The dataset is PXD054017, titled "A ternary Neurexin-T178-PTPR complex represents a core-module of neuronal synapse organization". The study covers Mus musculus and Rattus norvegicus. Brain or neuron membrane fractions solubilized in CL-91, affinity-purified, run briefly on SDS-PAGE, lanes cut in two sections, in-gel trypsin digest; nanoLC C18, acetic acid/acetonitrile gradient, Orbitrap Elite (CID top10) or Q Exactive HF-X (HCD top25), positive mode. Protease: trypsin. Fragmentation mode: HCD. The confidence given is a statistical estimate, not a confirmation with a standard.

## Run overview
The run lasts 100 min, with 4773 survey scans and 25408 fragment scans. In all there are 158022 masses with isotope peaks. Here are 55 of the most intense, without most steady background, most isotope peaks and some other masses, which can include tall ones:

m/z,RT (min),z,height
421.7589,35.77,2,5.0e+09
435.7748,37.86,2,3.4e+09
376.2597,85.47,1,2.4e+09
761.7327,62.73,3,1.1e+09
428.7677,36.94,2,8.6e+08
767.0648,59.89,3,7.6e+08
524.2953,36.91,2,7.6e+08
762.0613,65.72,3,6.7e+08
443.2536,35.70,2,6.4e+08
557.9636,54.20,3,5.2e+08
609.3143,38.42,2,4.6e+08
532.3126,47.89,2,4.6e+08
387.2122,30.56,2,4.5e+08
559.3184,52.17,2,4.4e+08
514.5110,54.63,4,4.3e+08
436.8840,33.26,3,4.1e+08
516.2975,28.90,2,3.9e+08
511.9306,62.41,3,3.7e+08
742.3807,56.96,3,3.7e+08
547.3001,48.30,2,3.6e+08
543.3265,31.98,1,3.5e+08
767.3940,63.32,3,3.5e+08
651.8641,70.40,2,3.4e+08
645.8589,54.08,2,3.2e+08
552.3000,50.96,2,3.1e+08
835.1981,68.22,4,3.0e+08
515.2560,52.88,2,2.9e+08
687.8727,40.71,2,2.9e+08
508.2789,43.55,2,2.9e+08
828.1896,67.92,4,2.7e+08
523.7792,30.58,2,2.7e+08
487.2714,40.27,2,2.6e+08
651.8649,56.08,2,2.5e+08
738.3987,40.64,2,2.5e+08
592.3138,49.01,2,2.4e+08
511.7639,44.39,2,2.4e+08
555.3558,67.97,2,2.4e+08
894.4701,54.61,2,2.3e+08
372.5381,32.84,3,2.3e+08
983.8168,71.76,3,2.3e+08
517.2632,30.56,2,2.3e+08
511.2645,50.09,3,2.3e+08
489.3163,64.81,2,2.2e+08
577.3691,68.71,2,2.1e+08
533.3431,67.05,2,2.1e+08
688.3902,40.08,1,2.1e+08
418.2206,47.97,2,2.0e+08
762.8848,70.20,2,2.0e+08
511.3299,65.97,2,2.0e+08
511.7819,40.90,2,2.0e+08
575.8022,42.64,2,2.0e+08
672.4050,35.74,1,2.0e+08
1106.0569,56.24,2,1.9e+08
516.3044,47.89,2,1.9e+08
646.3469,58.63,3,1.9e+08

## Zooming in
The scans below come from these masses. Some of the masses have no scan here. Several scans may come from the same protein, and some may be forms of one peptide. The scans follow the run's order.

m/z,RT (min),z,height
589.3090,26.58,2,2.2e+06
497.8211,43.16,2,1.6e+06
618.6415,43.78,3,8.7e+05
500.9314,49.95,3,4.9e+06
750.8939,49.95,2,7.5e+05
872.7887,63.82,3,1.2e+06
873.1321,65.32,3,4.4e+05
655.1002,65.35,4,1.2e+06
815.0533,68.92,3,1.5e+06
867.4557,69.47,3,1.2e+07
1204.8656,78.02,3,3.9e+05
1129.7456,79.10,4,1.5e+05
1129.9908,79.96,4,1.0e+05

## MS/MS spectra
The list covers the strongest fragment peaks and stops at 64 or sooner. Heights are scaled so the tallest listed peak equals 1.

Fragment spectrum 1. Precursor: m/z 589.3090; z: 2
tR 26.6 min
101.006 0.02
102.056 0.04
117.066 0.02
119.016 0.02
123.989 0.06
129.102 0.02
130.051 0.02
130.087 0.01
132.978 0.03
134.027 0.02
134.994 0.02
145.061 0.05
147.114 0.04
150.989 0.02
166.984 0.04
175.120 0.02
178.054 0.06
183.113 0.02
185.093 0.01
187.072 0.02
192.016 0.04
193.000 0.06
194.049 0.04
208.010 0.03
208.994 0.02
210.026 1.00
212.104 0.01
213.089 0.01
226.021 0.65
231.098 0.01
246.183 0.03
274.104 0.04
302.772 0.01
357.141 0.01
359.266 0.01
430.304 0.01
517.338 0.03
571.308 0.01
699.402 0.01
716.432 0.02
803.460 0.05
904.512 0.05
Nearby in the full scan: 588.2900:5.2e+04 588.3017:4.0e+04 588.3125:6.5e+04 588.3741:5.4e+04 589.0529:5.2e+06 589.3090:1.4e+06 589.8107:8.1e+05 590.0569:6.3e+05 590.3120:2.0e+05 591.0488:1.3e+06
Annotation:
- y1 +K, 147.114
- y2 +V, 246.183
- y3 +I, 359.266
- y4 +A, 430.304
- y5 +S, 517.338
- y7 +QA, 716.432
- y8 +S, 803.460
- y9 +T, 904.512
- b2 +SG, 145.061
- b3 +E, 274.104
- y1-H2O, 129.102
- y1-NH3, 130.087
- y7-NH3, 699.402
- b4-H2O, 357.141
- a2, 117.066
- imm E, 102.056
Peptide: SGETSQASAIVK
Match confidence: 90%

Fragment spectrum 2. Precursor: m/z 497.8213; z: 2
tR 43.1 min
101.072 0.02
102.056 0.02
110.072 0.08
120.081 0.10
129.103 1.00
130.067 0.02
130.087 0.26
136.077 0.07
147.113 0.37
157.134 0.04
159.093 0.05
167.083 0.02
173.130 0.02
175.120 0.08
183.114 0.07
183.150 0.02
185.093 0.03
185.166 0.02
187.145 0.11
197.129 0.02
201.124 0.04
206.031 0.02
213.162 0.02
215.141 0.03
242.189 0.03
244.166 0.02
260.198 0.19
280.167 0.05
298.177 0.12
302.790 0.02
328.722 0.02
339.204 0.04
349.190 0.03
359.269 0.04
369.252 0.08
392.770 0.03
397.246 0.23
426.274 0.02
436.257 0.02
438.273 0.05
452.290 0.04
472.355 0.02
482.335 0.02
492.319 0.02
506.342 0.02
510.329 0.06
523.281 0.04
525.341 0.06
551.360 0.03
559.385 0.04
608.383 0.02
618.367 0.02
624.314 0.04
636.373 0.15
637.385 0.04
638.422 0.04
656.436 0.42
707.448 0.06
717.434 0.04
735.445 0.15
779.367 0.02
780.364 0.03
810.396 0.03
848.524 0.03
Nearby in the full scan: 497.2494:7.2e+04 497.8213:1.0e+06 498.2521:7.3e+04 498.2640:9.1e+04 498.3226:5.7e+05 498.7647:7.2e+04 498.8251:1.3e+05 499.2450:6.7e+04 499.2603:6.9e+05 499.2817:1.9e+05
Annotation:
- y1 +K, 147.113
- y2 +I, 260.198
- y3 +V, 359.269
- y4 +L, 472.355
- y5 +S, 559.385
- y6 +P, 656.436
- y6++, 328.722
- y7++ +K, 392.770
- b3 +[Gln->pyro-Glu]-QVK, 339.204
- b4 +P, 436.257
- b6 +SL, 636.373
- b7 +V, 735.445
- b8 +I, 848.524
- y1-H2O, 129.103
- y1-NH3, 130.087
- y2-H2O, 242.189
- y6-H2O, 638.422
- b6-H2O, 618.367
- b7-H2O, 717.434
- a2, 183.114
- a6, 608.383
- a7, 707.448
- int(PS-H2O), 167.083
- int(SL-CO), 173.130
- int(PS), 185.093
- int(LV-CO), 185.166
- int(SL), 201.124
- int(LV), 213.162
- int(PSL-H2O), 280.167
- int(PSL), 298.177
- int(PSLV), 397.246
- int(KPSL), 426.274
- int(PSLVI), 510.329
- imm Q, 101.072
Peptide: [Gln->pyro-Glu]-QVKPSLVIK
Match confidence: 99%

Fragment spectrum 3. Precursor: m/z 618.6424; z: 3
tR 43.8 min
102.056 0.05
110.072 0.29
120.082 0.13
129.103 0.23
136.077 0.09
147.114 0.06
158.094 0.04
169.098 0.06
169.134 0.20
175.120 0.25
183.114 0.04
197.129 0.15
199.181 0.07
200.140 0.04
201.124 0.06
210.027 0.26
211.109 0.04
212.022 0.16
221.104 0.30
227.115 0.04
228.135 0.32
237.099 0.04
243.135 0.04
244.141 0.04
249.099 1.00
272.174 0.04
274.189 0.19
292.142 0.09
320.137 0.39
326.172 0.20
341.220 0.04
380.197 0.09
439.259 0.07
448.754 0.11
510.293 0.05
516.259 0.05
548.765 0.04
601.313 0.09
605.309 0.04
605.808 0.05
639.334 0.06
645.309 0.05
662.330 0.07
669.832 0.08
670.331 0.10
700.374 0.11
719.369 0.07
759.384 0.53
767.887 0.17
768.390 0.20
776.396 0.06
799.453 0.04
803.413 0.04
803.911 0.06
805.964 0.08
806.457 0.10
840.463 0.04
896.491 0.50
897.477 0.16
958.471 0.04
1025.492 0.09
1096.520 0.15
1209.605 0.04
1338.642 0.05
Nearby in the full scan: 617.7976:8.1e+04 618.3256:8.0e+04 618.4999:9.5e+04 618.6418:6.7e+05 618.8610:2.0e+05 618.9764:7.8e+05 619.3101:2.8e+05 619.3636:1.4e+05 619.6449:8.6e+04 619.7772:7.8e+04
Annotation:
- y1 +R, 175.120
- y2 +V, 274.189
- y5 +C[Carbamidomethyl]VE, 662.330
- y6 +P, 759.384
- y6++, 380.197
- y8 +EH, 1025.492
- y9 +A, 1096.520
- y9++, 548.765
- y10 +I, 1209.605
- y10++, 605.309
- y11 +E, 1338.642
- y11++, 669.832
- y12++ +V, 719.369
- y13++ +P, 767.887
- y14++ +A, 803.413
- b2 +[Gln->pyro-Glu]-QH, 249.099
- b3 +A, 320.137
- b5 +PV, 516.259
- b6 +E, 645.309
- b9 +IAE, 958.471
- y1-NH3, 158.094
- y4-NH3++, 243.135
- a2, 221.104
- a3, 292.142
- int(AP), 169.098
- int(PV-CO), 169.134
- int(PV), 197.129
- int(PVE), 326.172
- int(PVEI), 439.259
- int(PVEIA), 510.293
- int(PVEIAE), 639.334
- imm E, 102.056
- imm H, 110.072
- y10++ M+1, 605.808
- y11++ M+1, 670.331
- y13++ M+1, 768.390
- y14++ M+1, 803.911
Peptide: [Gln->pyro-Glu]-QHAPVEIAEHPC[Carbamidomethyl]VEVR
Match confidence: 99%

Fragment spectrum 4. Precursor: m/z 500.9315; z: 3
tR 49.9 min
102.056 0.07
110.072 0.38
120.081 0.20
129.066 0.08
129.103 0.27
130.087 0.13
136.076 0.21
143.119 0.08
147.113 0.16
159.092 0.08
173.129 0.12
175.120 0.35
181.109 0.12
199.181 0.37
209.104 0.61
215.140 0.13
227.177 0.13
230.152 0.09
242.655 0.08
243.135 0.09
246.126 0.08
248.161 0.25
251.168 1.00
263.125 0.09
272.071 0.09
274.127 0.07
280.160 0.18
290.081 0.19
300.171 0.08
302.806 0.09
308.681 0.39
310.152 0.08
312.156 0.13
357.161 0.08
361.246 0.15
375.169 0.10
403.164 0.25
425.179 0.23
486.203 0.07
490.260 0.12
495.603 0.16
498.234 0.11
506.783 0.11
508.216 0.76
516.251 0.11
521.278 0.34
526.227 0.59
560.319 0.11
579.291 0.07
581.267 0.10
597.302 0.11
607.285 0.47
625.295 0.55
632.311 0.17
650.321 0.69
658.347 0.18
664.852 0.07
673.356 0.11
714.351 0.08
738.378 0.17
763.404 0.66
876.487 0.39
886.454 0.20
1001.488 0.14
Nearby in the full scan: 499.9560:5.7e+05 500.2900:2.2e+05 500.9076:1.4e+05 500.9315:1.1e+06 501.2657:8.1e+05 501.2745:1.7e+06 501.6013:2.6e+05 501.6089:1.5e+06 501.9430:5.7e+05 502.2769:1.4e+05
Annotation:
- y1 +K, 147.113
- y2 +T, 248.161
- y3 +L, 361.246
- y4 +C[Carbamidomethyl], 521.278
- y5 +E, 650.321
- y6 +I, 763.404
- y7 +L, 876.487
- b2 +HA, 209.104
- b3 +T, 310.152
- b4 +D, 425.179
- b5 +T, 526.227
- b6 +V, 625.295
- b7 +L, 738.378
- y1-H2O, 129.103
- y1-NH3, 130.087
- y2-H2O, 230.152
- y5-H2O, 632.311
- y12-H2O++, 673.356
- b5-H2O, 508.216
- b6-H2O, 607.285
- a2, 181.109
- a5, 498.234
- a6, 597.302
- int(LI-CO), 199.181
- int(LT), 215.140
- int(LI), 227.177
- int(IE), 243.135
- int(EC[Carbamidomethyl]-H2O), 272.071
- int(EC[Carbamidomethyl]), 290.081
- int(C[Carbamidomethyl]LT-H2O), 357.161
- int(C[Carbamidomethyl]LT), 375.169
- int(IEC[Carbamidomethyl]), 403.164
- int(LIEC[Carbamidomethyl]), 516.251
- imm E, 102.056
- imm H, 110.072
Peptide: HATDTVLIEC[Carbamidomethyl]LTK
Match confidence: 99%
Further peaks fit a co-eluting peptide: RFWPAIDDGLRR (3+, m/z 501.27): y1 175.120, b3 490.260, b5 658.347, b7 886.454, b8 1001.488

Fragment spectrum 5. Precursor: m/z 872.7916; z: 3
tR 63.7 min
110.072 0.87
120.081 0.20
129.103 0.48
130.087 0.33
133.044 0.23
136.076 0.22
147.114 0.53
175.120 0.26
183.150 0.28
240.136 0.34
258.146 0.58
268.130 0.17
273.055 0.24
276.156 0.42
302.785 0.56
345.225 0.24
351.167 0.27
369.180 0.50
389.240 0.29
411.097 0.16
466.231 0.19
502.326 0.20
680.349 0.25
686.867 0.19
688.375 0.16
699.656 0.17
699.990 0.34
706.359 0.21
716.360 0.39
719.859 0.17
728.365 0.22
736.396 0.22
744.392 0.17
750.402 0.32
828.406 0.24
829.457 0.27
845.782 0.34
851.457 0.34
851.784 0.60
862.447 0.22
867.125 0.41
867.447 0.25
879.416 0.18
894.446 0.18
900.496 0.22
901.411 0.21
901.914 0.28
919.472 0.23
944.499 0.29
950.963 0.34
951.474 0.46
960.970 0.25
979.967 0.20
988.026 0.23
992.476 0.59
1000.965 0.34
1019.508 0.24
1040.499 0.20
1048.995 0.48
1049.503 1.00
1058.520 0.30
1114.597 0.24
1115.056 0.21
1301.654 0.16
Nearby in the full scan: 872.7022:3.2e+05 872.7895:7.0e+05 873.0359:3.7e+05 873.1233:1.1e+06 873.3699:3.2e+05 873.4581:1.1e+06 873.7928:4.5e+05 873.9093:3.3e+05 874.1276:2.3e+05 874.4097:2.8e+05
Annotation:
- y1 +K, 147.114
- y2 +E, 276.156
- y3 +L, 389.240
- y4 +L, 502.326
- y12++, 686.867
- y16++, 894.446
- y18++ +HL, 1019.508
- b3 +[Gln->pyro-Glu]-QGV, 268.130
- b4 +T, 369.180
- b5 +P, 466.231
- b8 +LHL, 829.457
- b9 +A, 900.496
- b13, 1301.654
- b14++ +H, 719.859
- b17++ +TDM[Oxidation], 901.411
- b18++ +V, 950.963
- y1-H2O, 129.103
- y1-NH3, 130.087
- y2-H2O, 258.146
- y16-CH4SO++, 862.447
- b4-H2O, 351.167
- b19-H2O++, 992.476
- b20-H2O++, 1048.995
- b20-NH3++, 1049.503
- a3, 240.136
- precursor-CH4SO+++, 851.457
- imm H, 110.072
- precursor-CH4SO+++ M+1, 851.784
- b17++ M+1, 901.914
Peptide: [Gln->pyro-Glu]-QGVTPLHLASQEGHTDM[Oxidation]VTLLLEK
Match confidence: 99%

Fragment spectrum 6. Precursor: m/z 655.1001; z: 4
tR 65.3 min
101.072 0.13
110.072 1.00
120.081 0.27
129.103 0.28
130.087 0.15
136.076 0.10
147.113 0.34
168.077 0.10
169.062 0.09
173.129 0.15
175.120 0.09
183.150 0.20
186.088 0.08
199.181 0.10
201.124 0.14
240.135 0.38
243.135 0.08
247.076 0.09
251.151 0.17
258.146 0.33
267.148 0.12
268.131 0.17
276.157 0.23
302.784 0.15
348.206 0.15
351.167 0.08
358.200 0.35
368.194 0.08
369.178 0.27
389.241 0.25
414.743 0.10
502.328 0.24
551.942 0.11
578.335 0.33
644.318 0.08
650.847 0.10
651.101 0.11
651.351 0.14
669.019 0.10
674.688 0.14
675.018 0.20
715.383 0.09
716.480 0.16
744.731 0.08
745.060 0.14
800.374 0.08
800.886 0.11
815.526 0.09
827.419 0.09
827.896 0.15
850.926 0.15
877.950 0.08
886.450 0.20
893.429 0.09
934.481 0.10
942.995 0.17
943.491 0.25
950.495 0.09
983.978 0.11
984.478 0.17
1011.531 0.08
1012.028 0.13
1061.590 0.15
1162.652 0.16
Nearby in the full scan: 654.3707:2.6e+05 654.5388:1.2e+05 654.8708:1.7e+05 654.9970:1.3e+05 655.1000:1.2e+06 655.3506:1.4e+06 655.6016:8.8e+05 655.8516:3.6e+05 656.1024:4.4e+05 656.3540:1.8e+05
Relative to scan 5, this peptide measures about 1.02 Da heavier. The peaks in common include that scan's y1, y2, y3 and y4.
Annotation:
- y1 +K, 147.113
- y2 +E, 276.157
- y3 +L, 389.241
- y4 +L, 502.328
- y7 +VTL, 815.526
- y9 +DM, 1061.590
- y10 +T, 1162.652
- y15++, 850.926
- y16++ +A, 886.450
- y17++ +L, 942.995
- y18++ +H, 1011.531
- y18+++, 674.688
- y20+++ +PL, 744.731
- b2 +QG, 186.088
- y1-H2O, 129.103
- y1-NH3, 130.087
- y2-H2O, 258.146
- y16-NH3++, 877.950
- y17-NH3++, 934.481
- b2-H2O, 168.077
- b2-NH3, 169.062
- b3-H2O, 267.148
- b3-NH3, 268.131
- b4-H2O, 368.194
- b4-NH3, 369.178
- b6-H2O, 578.335
- b7-H2O, 715.383
- b7-H2O++, 358.200
- b8-H2O++, 414.743
- b16-NH3++, 827.896
- b17-NH3++, 893.429
- a1, 101.072
- precursor-NH3++++, 650.847
- int(VT-CO), 173.129
- int(VT), 201.124
- int(LE), 243.135
- int(DM), 247.076
- int(LH), 251.151
- int(PLH), 348.206
- imm H, 110.072
- precursor-NH3++++ M+1, 651.101
- precursor-NH3++++ M+2, 651.351
- y18+++ M+1, 675.018
- y20+++ M+1, 745.060
- y17++ M+1, 943.491
- y18++ M+1, 1012.028
Peptide: QGVTPLHLASQEGHTDMVTLLLEK
Match confidence: 99%

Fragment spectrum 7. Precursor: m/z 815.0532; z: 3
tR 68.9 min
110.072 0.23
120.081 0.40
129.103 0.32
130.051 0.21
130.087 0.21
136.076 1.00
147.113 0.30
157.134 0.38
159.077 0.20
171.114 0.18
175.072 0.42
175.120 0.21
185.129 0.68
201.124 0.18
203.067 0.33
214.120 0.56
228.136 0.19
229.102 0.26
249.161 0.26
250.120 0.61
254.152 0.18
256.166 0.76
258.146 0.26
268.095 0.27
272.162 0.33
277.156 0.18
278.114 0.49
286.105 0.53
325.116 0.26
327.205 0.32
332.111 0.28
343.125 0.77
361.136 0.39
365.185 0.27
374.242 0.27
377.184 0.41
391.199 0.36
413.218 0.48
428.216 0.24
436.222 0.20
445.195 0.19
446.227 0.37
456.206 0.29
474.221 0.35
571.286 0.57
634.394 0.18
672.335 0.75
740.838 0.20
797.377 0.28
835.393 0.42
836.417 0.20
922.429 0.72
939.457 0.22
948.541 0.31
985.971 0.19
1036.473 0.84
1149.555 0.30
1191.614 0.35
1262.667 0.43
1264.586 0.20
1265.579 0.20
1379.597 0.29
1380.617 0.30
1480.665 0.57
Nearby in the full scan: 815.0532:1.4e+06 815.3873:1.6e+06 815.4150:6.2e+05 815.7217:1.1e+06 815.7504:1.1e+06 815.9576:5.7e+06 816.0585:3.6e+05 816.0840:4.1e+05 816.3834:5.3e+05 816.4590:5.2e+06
Annotation:
- y1 +K, 147.113
- y3 +HE, 413.218
- y5 +GT, 571.286
- y6 +T, 672.335
- y7 +Y, 835.393
- y8 +S, 922.429
- y9 +N, 1036.473
- y10 +L, 1149.555
- y11 +D, 1264.586
- y13 +TD, 1480.665
- y13++, 740.838
- y14++ +L, 797.377
- b2 +DS, 203.067
- b4 +TG, 361.136
- b5 +L, 474.221
- y1-H2O, 129.103
- y1-NH3, 130.087
- y2-H2O, 258.146
- b3-H2O, 286.105
- b4-H2O, 343.125
- b5-H2O, 456.206
- a2, 175.072
- a5, 446.227
- int(TG), 159.077
- int(GL), 171.114
- int(VN), 214.120
- int(LN), 228.136
- int(YL-CO), 249.161
- int(NY-CO), 250.120
- int(TGL-H2O), 254.152
- int(TGL), 272.162
- int(YL), 277.156
- int(NY), 278.114
- int(LVN), 327.205
- int(TDD), 332.111
- int(VNY), 377.184
- int(NYL), 391.199
- int(LTDD), 445.195
- imm H, 110.072
- imm Y, 136.076
- y11 M+1, 1265.579
Peptide: DSTGLVNYLTDDLNSYTGTHEK
Match confidence: 99%

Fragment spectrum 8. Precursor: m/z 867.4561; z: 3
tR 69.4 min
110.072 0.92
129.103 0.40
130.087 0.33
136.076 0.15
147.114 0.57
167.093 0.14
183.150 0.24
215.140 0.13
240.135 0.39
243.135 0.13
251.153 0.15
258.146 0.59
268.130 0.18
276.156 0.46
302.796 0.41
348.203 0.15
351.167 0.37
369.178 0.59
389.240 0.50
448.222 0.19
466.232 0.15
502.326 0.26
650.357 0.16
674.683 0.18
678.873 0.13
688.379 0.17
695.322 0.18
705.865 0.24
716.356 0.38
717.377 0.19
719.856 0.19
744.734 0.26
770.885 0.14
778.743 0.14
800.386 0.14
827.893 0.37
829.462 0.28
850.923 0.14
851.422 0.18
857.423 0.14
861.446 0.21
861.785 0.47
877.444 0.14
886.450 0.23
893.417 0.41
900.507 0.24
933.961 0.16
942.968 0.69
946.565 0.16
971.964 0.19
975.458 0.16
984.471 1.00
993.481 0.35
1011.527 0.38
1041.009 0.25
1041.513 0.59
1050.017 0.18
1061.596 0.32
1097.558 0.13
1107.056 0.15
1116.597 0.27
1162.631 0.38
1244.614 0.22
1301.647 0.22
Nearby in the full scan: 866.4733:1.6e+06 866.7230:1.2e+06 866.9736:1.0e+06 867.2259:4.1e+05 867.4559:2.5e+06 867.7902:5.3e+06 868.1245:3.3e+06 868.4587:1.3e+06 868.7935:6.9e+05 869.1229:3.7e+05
Against scan 5, the neutral mass is about 16.01 Da lighter. The peaks in common include that scan's b8, b9, b13, b14++, y1, y2, y3 and y4. Moved by the same mass, divided by the ion's charge: scan 5's b17++ to 893.417, y12++ to 678.873, y16++ to 886.450, y18++ to 1011.527.
Annotation:
- y1 +K, 147.114
- y2 +E, 276.156
- y3 +L, 389.240
- y4 +L, 502.326
- y8, 946.565
- y9 +D, 1061.596
- y10 +T, 1162.631
- y11++ +H, 650.357
- y12++ +G, 678.873
- y15++ +SQE, 850.923
- y16++ +A, 886.450
- y18++ +HL, 1011.527
- y20++ +PL, 1116.597
- b3 +[Gln->pyro-Glu]-QGV, 268.130
- b4 +T, 369.178
- b5 +P, 466.232
- b8 +LHL, 829.462
- b9 +A, 900.507
- b12 +SQE, 1244.614
- b13 +G, 1301.647
- b14++ +H, 719.856
- b16++ +TD, 827.893
- b17++ +M, 893.417
- b19++ +VT, 993.481
- b20++ +L, 1050.017
- y1-H2O, 129.103
- y1-NH3, 130.087
- y2-H2O, 258.146
- y16-H2O++, 877.444
- b4-H2O, 351.167
- b5-H2O, 448.222
- b11-H2O, 1097.558
- b18-H2O++, 933.961
- b19-H2O++, 984.471
- b20-H2O++, 1041.009
- b20-NH3++, 1041.513
- a3, 240.135
- precursor-H2O+++, 861.446
- precursor-NH3+++, 861.785
- int(TL), 215.140
- int(LE), 243.135
- int(LH), 251.153
- int(PLH), 348.203
- imm H, 110.072
- y15++ M+1, 851.422
Peptide: [Gln->pyro-Glu]-QGVTPLHLASQEGHTDMVTLLLEK
Match confidence: 99%

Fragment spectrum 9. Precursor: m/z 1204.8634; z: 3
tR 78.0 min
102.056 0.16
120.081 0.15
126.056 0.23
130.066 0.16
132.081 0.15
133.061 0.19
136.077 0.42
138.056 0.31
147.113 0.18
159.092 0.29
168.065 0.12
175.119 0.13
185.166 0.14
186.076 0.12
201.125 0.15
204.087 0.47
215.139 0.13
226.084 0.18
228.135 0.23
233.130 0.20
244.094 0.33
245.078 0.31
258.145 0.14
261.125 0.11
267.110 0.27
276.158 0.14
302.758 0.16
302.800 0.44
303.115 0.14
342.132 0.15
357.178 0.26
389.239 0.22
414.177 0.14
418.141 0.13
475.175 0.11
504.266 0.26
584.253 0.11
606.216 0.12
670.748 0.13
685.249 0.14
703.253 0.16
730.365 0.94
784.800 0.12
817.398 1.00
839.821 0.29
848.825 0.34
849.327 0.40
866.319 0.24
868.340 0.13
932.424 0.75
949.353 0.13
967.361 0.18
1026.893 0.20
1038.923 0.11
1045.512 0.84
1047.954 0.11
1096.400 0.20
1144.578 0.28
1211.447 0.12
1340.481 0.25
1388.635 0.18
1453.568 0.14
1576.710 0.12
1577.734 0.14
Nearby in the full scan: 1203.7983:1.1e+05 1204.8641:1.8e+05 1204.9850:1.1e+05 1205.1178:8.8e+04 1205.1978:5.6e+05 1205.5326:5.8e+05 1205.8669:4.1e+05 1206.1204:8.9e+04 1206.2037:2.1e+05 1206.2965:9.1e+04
Annotation:
- y1 +K, 147.113
- y2 +E, 276.158
- y3 +L, 389.239
- y4 +D, 504.266
- y6 +PE, 730.365
- y7 +S, 817.398
- y8 +D, 932.424
- y9 +L, 1045.512
- y10 +V, 1144.578
- y12 +DE, 1388.635
- y14 +GM, 1576.710
- b2 +EH, 267.110
- b3 +F, 414.177
- b5 +C[Carbamidomethyl]E, 703.253
- b6 +Y, 866.319
- b7 +T, 967.361
- b8 +E, 1096.400
- b9 +D, 1211.447
- b9++, 606.216
- b10 +E, 1340.481
- b10++, 670.748
- b11 +L, 1453.568
- b13++ +NE, 848.825
- y2-H2O, 258.145
- y2-NH3++, 130.066
- y6-NH3++, 357.178
- b5-H2O, 685.249
- b7-H2O, 949.353
- b7-H2O++, 475.175
- b13-H2O++, 839.821
- b17-NH3++, 1038.923
- a1, 102.056
- int(NE-H2O), 226.084
- int(LN), 228.135
- int(NE), 244.094
- int(ED), 245.078
- int(NGM), 303.115
- int(PED), 342.132
- int(NGMD), 418.141
- imm F, 120.081
- imm Y, 136.077
- b13++ M+1, 849.327
Peptide: EHFC[Carbamidomethyl]EYTEDELNEILNGMDEVLDSPEDLEK
Match confidence: 99%

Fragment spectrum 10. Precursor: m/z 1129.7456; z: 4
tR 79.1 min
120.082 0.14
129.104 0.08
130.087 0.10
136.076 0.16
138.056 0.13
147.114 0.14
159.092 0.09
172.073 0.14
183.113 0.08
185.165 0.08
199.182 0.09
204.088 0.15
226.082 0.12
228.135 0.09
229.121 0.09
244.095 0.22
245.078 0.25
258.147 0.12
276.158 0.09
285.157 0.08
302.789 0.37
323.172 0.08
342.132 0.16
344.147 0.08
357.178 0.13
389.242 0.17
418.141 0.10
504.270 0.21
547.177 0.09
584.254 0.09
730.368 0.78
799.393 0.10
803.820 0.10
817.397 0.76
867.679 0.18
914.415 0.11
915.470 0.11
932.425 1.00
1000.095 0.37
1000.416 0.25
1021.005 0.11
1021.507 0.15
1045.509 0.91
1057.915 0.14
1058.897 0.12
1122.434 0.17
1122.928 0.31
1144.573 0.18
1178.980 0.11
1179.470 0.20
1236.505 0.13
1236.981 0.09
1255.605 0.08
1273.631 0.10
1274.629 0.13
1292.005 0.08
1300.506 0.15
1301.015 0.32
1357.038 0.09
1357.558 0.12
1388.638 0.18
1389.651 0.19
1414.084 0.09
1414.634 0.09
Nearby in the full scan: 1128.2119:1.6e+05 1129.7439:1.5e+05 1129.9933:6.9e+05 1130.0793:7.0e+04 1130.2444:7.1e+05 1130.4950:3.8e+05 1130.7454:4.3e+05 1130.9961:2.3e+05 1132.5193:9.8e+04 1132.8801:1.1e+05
Compared with scan 9, this peptide measures about 903.38 Da heavier. The peaks in common include that scan's y3, y4, y6, y7, y8, y9, y10 and y12. Shifted by that mass, divided by the ion's charge: that scan's b9++ to 1057.915 (b17++ here), b10++ to 1122.434 (b18++ here), b13++ to 1300.506 (b21++ here).
Annotation:
- y1 +K, 147.114
- y2 +E, 276.158
- y3 +L, 389.242
- y4 +D, 504.270
- y6 +PE, 730.368
- y7 +S, 817.397
- y8 +D, 932.425
- y9 +L, 1045.509
- y10 +V, 1144.573
- y11 +E, 1273.631
- y12 +D, 1388.638
- b13++, 803.820
- b16++ +YTE, 1000.416
- b17++ +D, 1057.915
- b18++ +E, 1122.434
- b19++ +L, 1178.980
- b21++ +NE, 1300.506
- b22++ +I, 1357.038
- y1-H2O, 129.104
- y1-NH3, 130.087
- y2-H2O, 258.147
- y6-NH3++, 357.178
- y7-H2O, 799.393
- y8-H2O, 914.415
- y11-H2O, 1255.605
- b21-NH3++, 1292.005
- int(NG), 172.073
- int(EN-H2O), 226.082
- int(LN), 228.135
- int(EV), 229.121
- int(EN), 244.095
- int(ED), 245.078
- int(LNG), 285.157
- int(PED), 342.132
- int(DEV), 344.147
- int(NGMD), 418.141
- imm F, 120.082
- imm Y, 136.076
- imm W, 159.092
- b18++ M+1, 1122.928
- y11 M+1, 1274.629
- b21++ M+1, 1301.015
- y12 M+1, 1389.651
Peptide: SENGDSWKEHFC[Carbamidomethyl]EYTEDELNEILNGMDEVLDSPEDLEK
Match confidence: 90%

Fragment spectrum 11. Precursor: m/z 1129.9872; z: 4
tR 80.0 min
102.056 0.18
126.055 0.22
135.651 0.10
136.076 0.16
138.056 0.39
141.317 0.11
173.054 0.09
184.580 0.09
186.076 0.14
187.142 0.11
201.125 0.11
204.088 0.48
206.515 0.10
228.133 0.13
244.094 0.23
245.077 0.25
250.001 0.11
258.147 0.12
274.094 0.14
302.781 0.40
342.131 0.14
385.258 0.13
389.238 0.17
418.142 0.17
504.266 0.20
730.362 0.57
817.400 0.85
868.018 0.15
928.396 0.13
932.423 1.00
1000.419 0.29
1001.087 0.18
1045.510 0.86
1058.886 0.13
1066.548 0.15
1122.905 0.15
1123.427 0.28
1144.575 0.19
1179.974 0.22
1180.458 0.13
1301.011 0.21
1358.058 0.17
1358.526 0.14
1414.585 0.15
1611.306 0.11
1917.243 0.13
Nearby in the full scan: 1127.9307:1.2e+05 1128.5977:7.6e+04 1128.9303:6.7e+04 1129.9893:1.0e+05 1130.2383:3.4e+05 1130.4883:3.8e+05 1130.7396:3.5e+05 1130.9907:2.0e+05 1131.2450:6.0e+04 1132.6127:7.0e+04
Relative to scan 10, the neutral mass is about 0.97 Da heavier. The peaks in common include scan 10's y3, y4, y6, y7, y8, y9 and y10. Shifted by that mass, divided by the ion's charge: scan 10's b18++ to 1122.905, b21++ to 1301.011.
Annotation:
- y3 +LEK, 389.238
- y4 +D, 504.266
- y6 +PE, 730.362
- y7 +S, 817.400
- y8 +D, 932.423
- y9 +L, 1045.510
- y10 +V, 1144.575
- b18++, 1122.905
- b21++ +LNE, 1301.011
- b36+++, 1414.585
- y2-H2O, 258.147
- int(N[Deamidated]G), 173.054
- int(LN), 228.133
- int(NE), 244.094
- int(EN[Deamidated]), 245.077
- int(PED), 342.131
- int(NGMD), 418.142
- imm E, 102.056
- imm Y, 136.076
Peptide: SEN[Deamidated]GDSWKEHFC[Carbamidomethyl]EYTEDELNEILNGMDEVLDSPEDLEK
Match confidence: 60%
Could also be: another sequence or form 40%

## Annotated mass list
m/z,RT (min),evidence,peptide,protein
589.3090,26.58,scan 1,SGETSQASAIVK,Ank2
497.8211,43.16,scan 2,[Gln->pyro-Glu]-QVKPSLVIK,Ank2
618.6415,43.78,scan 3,[Gln->pyro-Glu]-QHAPVEIAEHPC[Carbamidomethyl]VEVR,Ank2
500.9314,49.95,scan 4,HATDTVLIEC[Carbamidomethyl]LTK,Ank2
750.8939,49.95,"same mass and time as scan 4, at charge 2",HATDTVLIEC[Carbamidomethyl]LTK,Ank2
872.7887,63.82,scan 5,[Gln->pyro-Glu]-QGVTPLHLASQEGHTDM[Oxidation]VTLLLEK,Ank2
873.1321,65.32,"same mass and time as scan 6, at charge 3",QGVTPLHLASQEGHTDMVTLLLEK,Ank2
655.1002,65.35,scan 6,QGVTPLHLASQEGHTDMVTLLLEK,Ank2
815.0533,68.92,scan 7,DSTGLVNYLTDDLNSYTGTHEK,Ank2
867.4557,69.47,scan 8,[Gln->pyro-Glu]-QGVTPLHLASQEGHTDMVTLLLEK,Ank2
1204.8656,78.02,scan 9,EHFC[Carbamidomethyl]EYTEDELNEILNGMDEVLDSPEDLEK,Ank2
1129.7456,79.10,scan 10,SENGDSWKEHFC[Carbamidomethyl]EYTEDELNEILNGMDEVLDSPEDLEK,Ank2
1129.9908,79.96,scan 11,SEN[Deamidated]GDSWKEHFC[Carbamidomethyl]EYTEDELNEILNGMDEVLDSPEDLEK (uncertain),"Ank2, if the peptide is right"

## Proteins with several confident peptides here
- Scans 1, 2, 3, 4, 5, 6, 7, 8, 9 and 10: 8 peptides of Ankyrin 2 (Ank2, A0A0G2KAS9, Rattus norvegicus). These scans cover residues 676-699, 1114-1151, 1619-1634, 1646-1667, 1676-1687, 1708-1716 and 3634-3646 of its 4013 residues. Scan 11 may belong here too.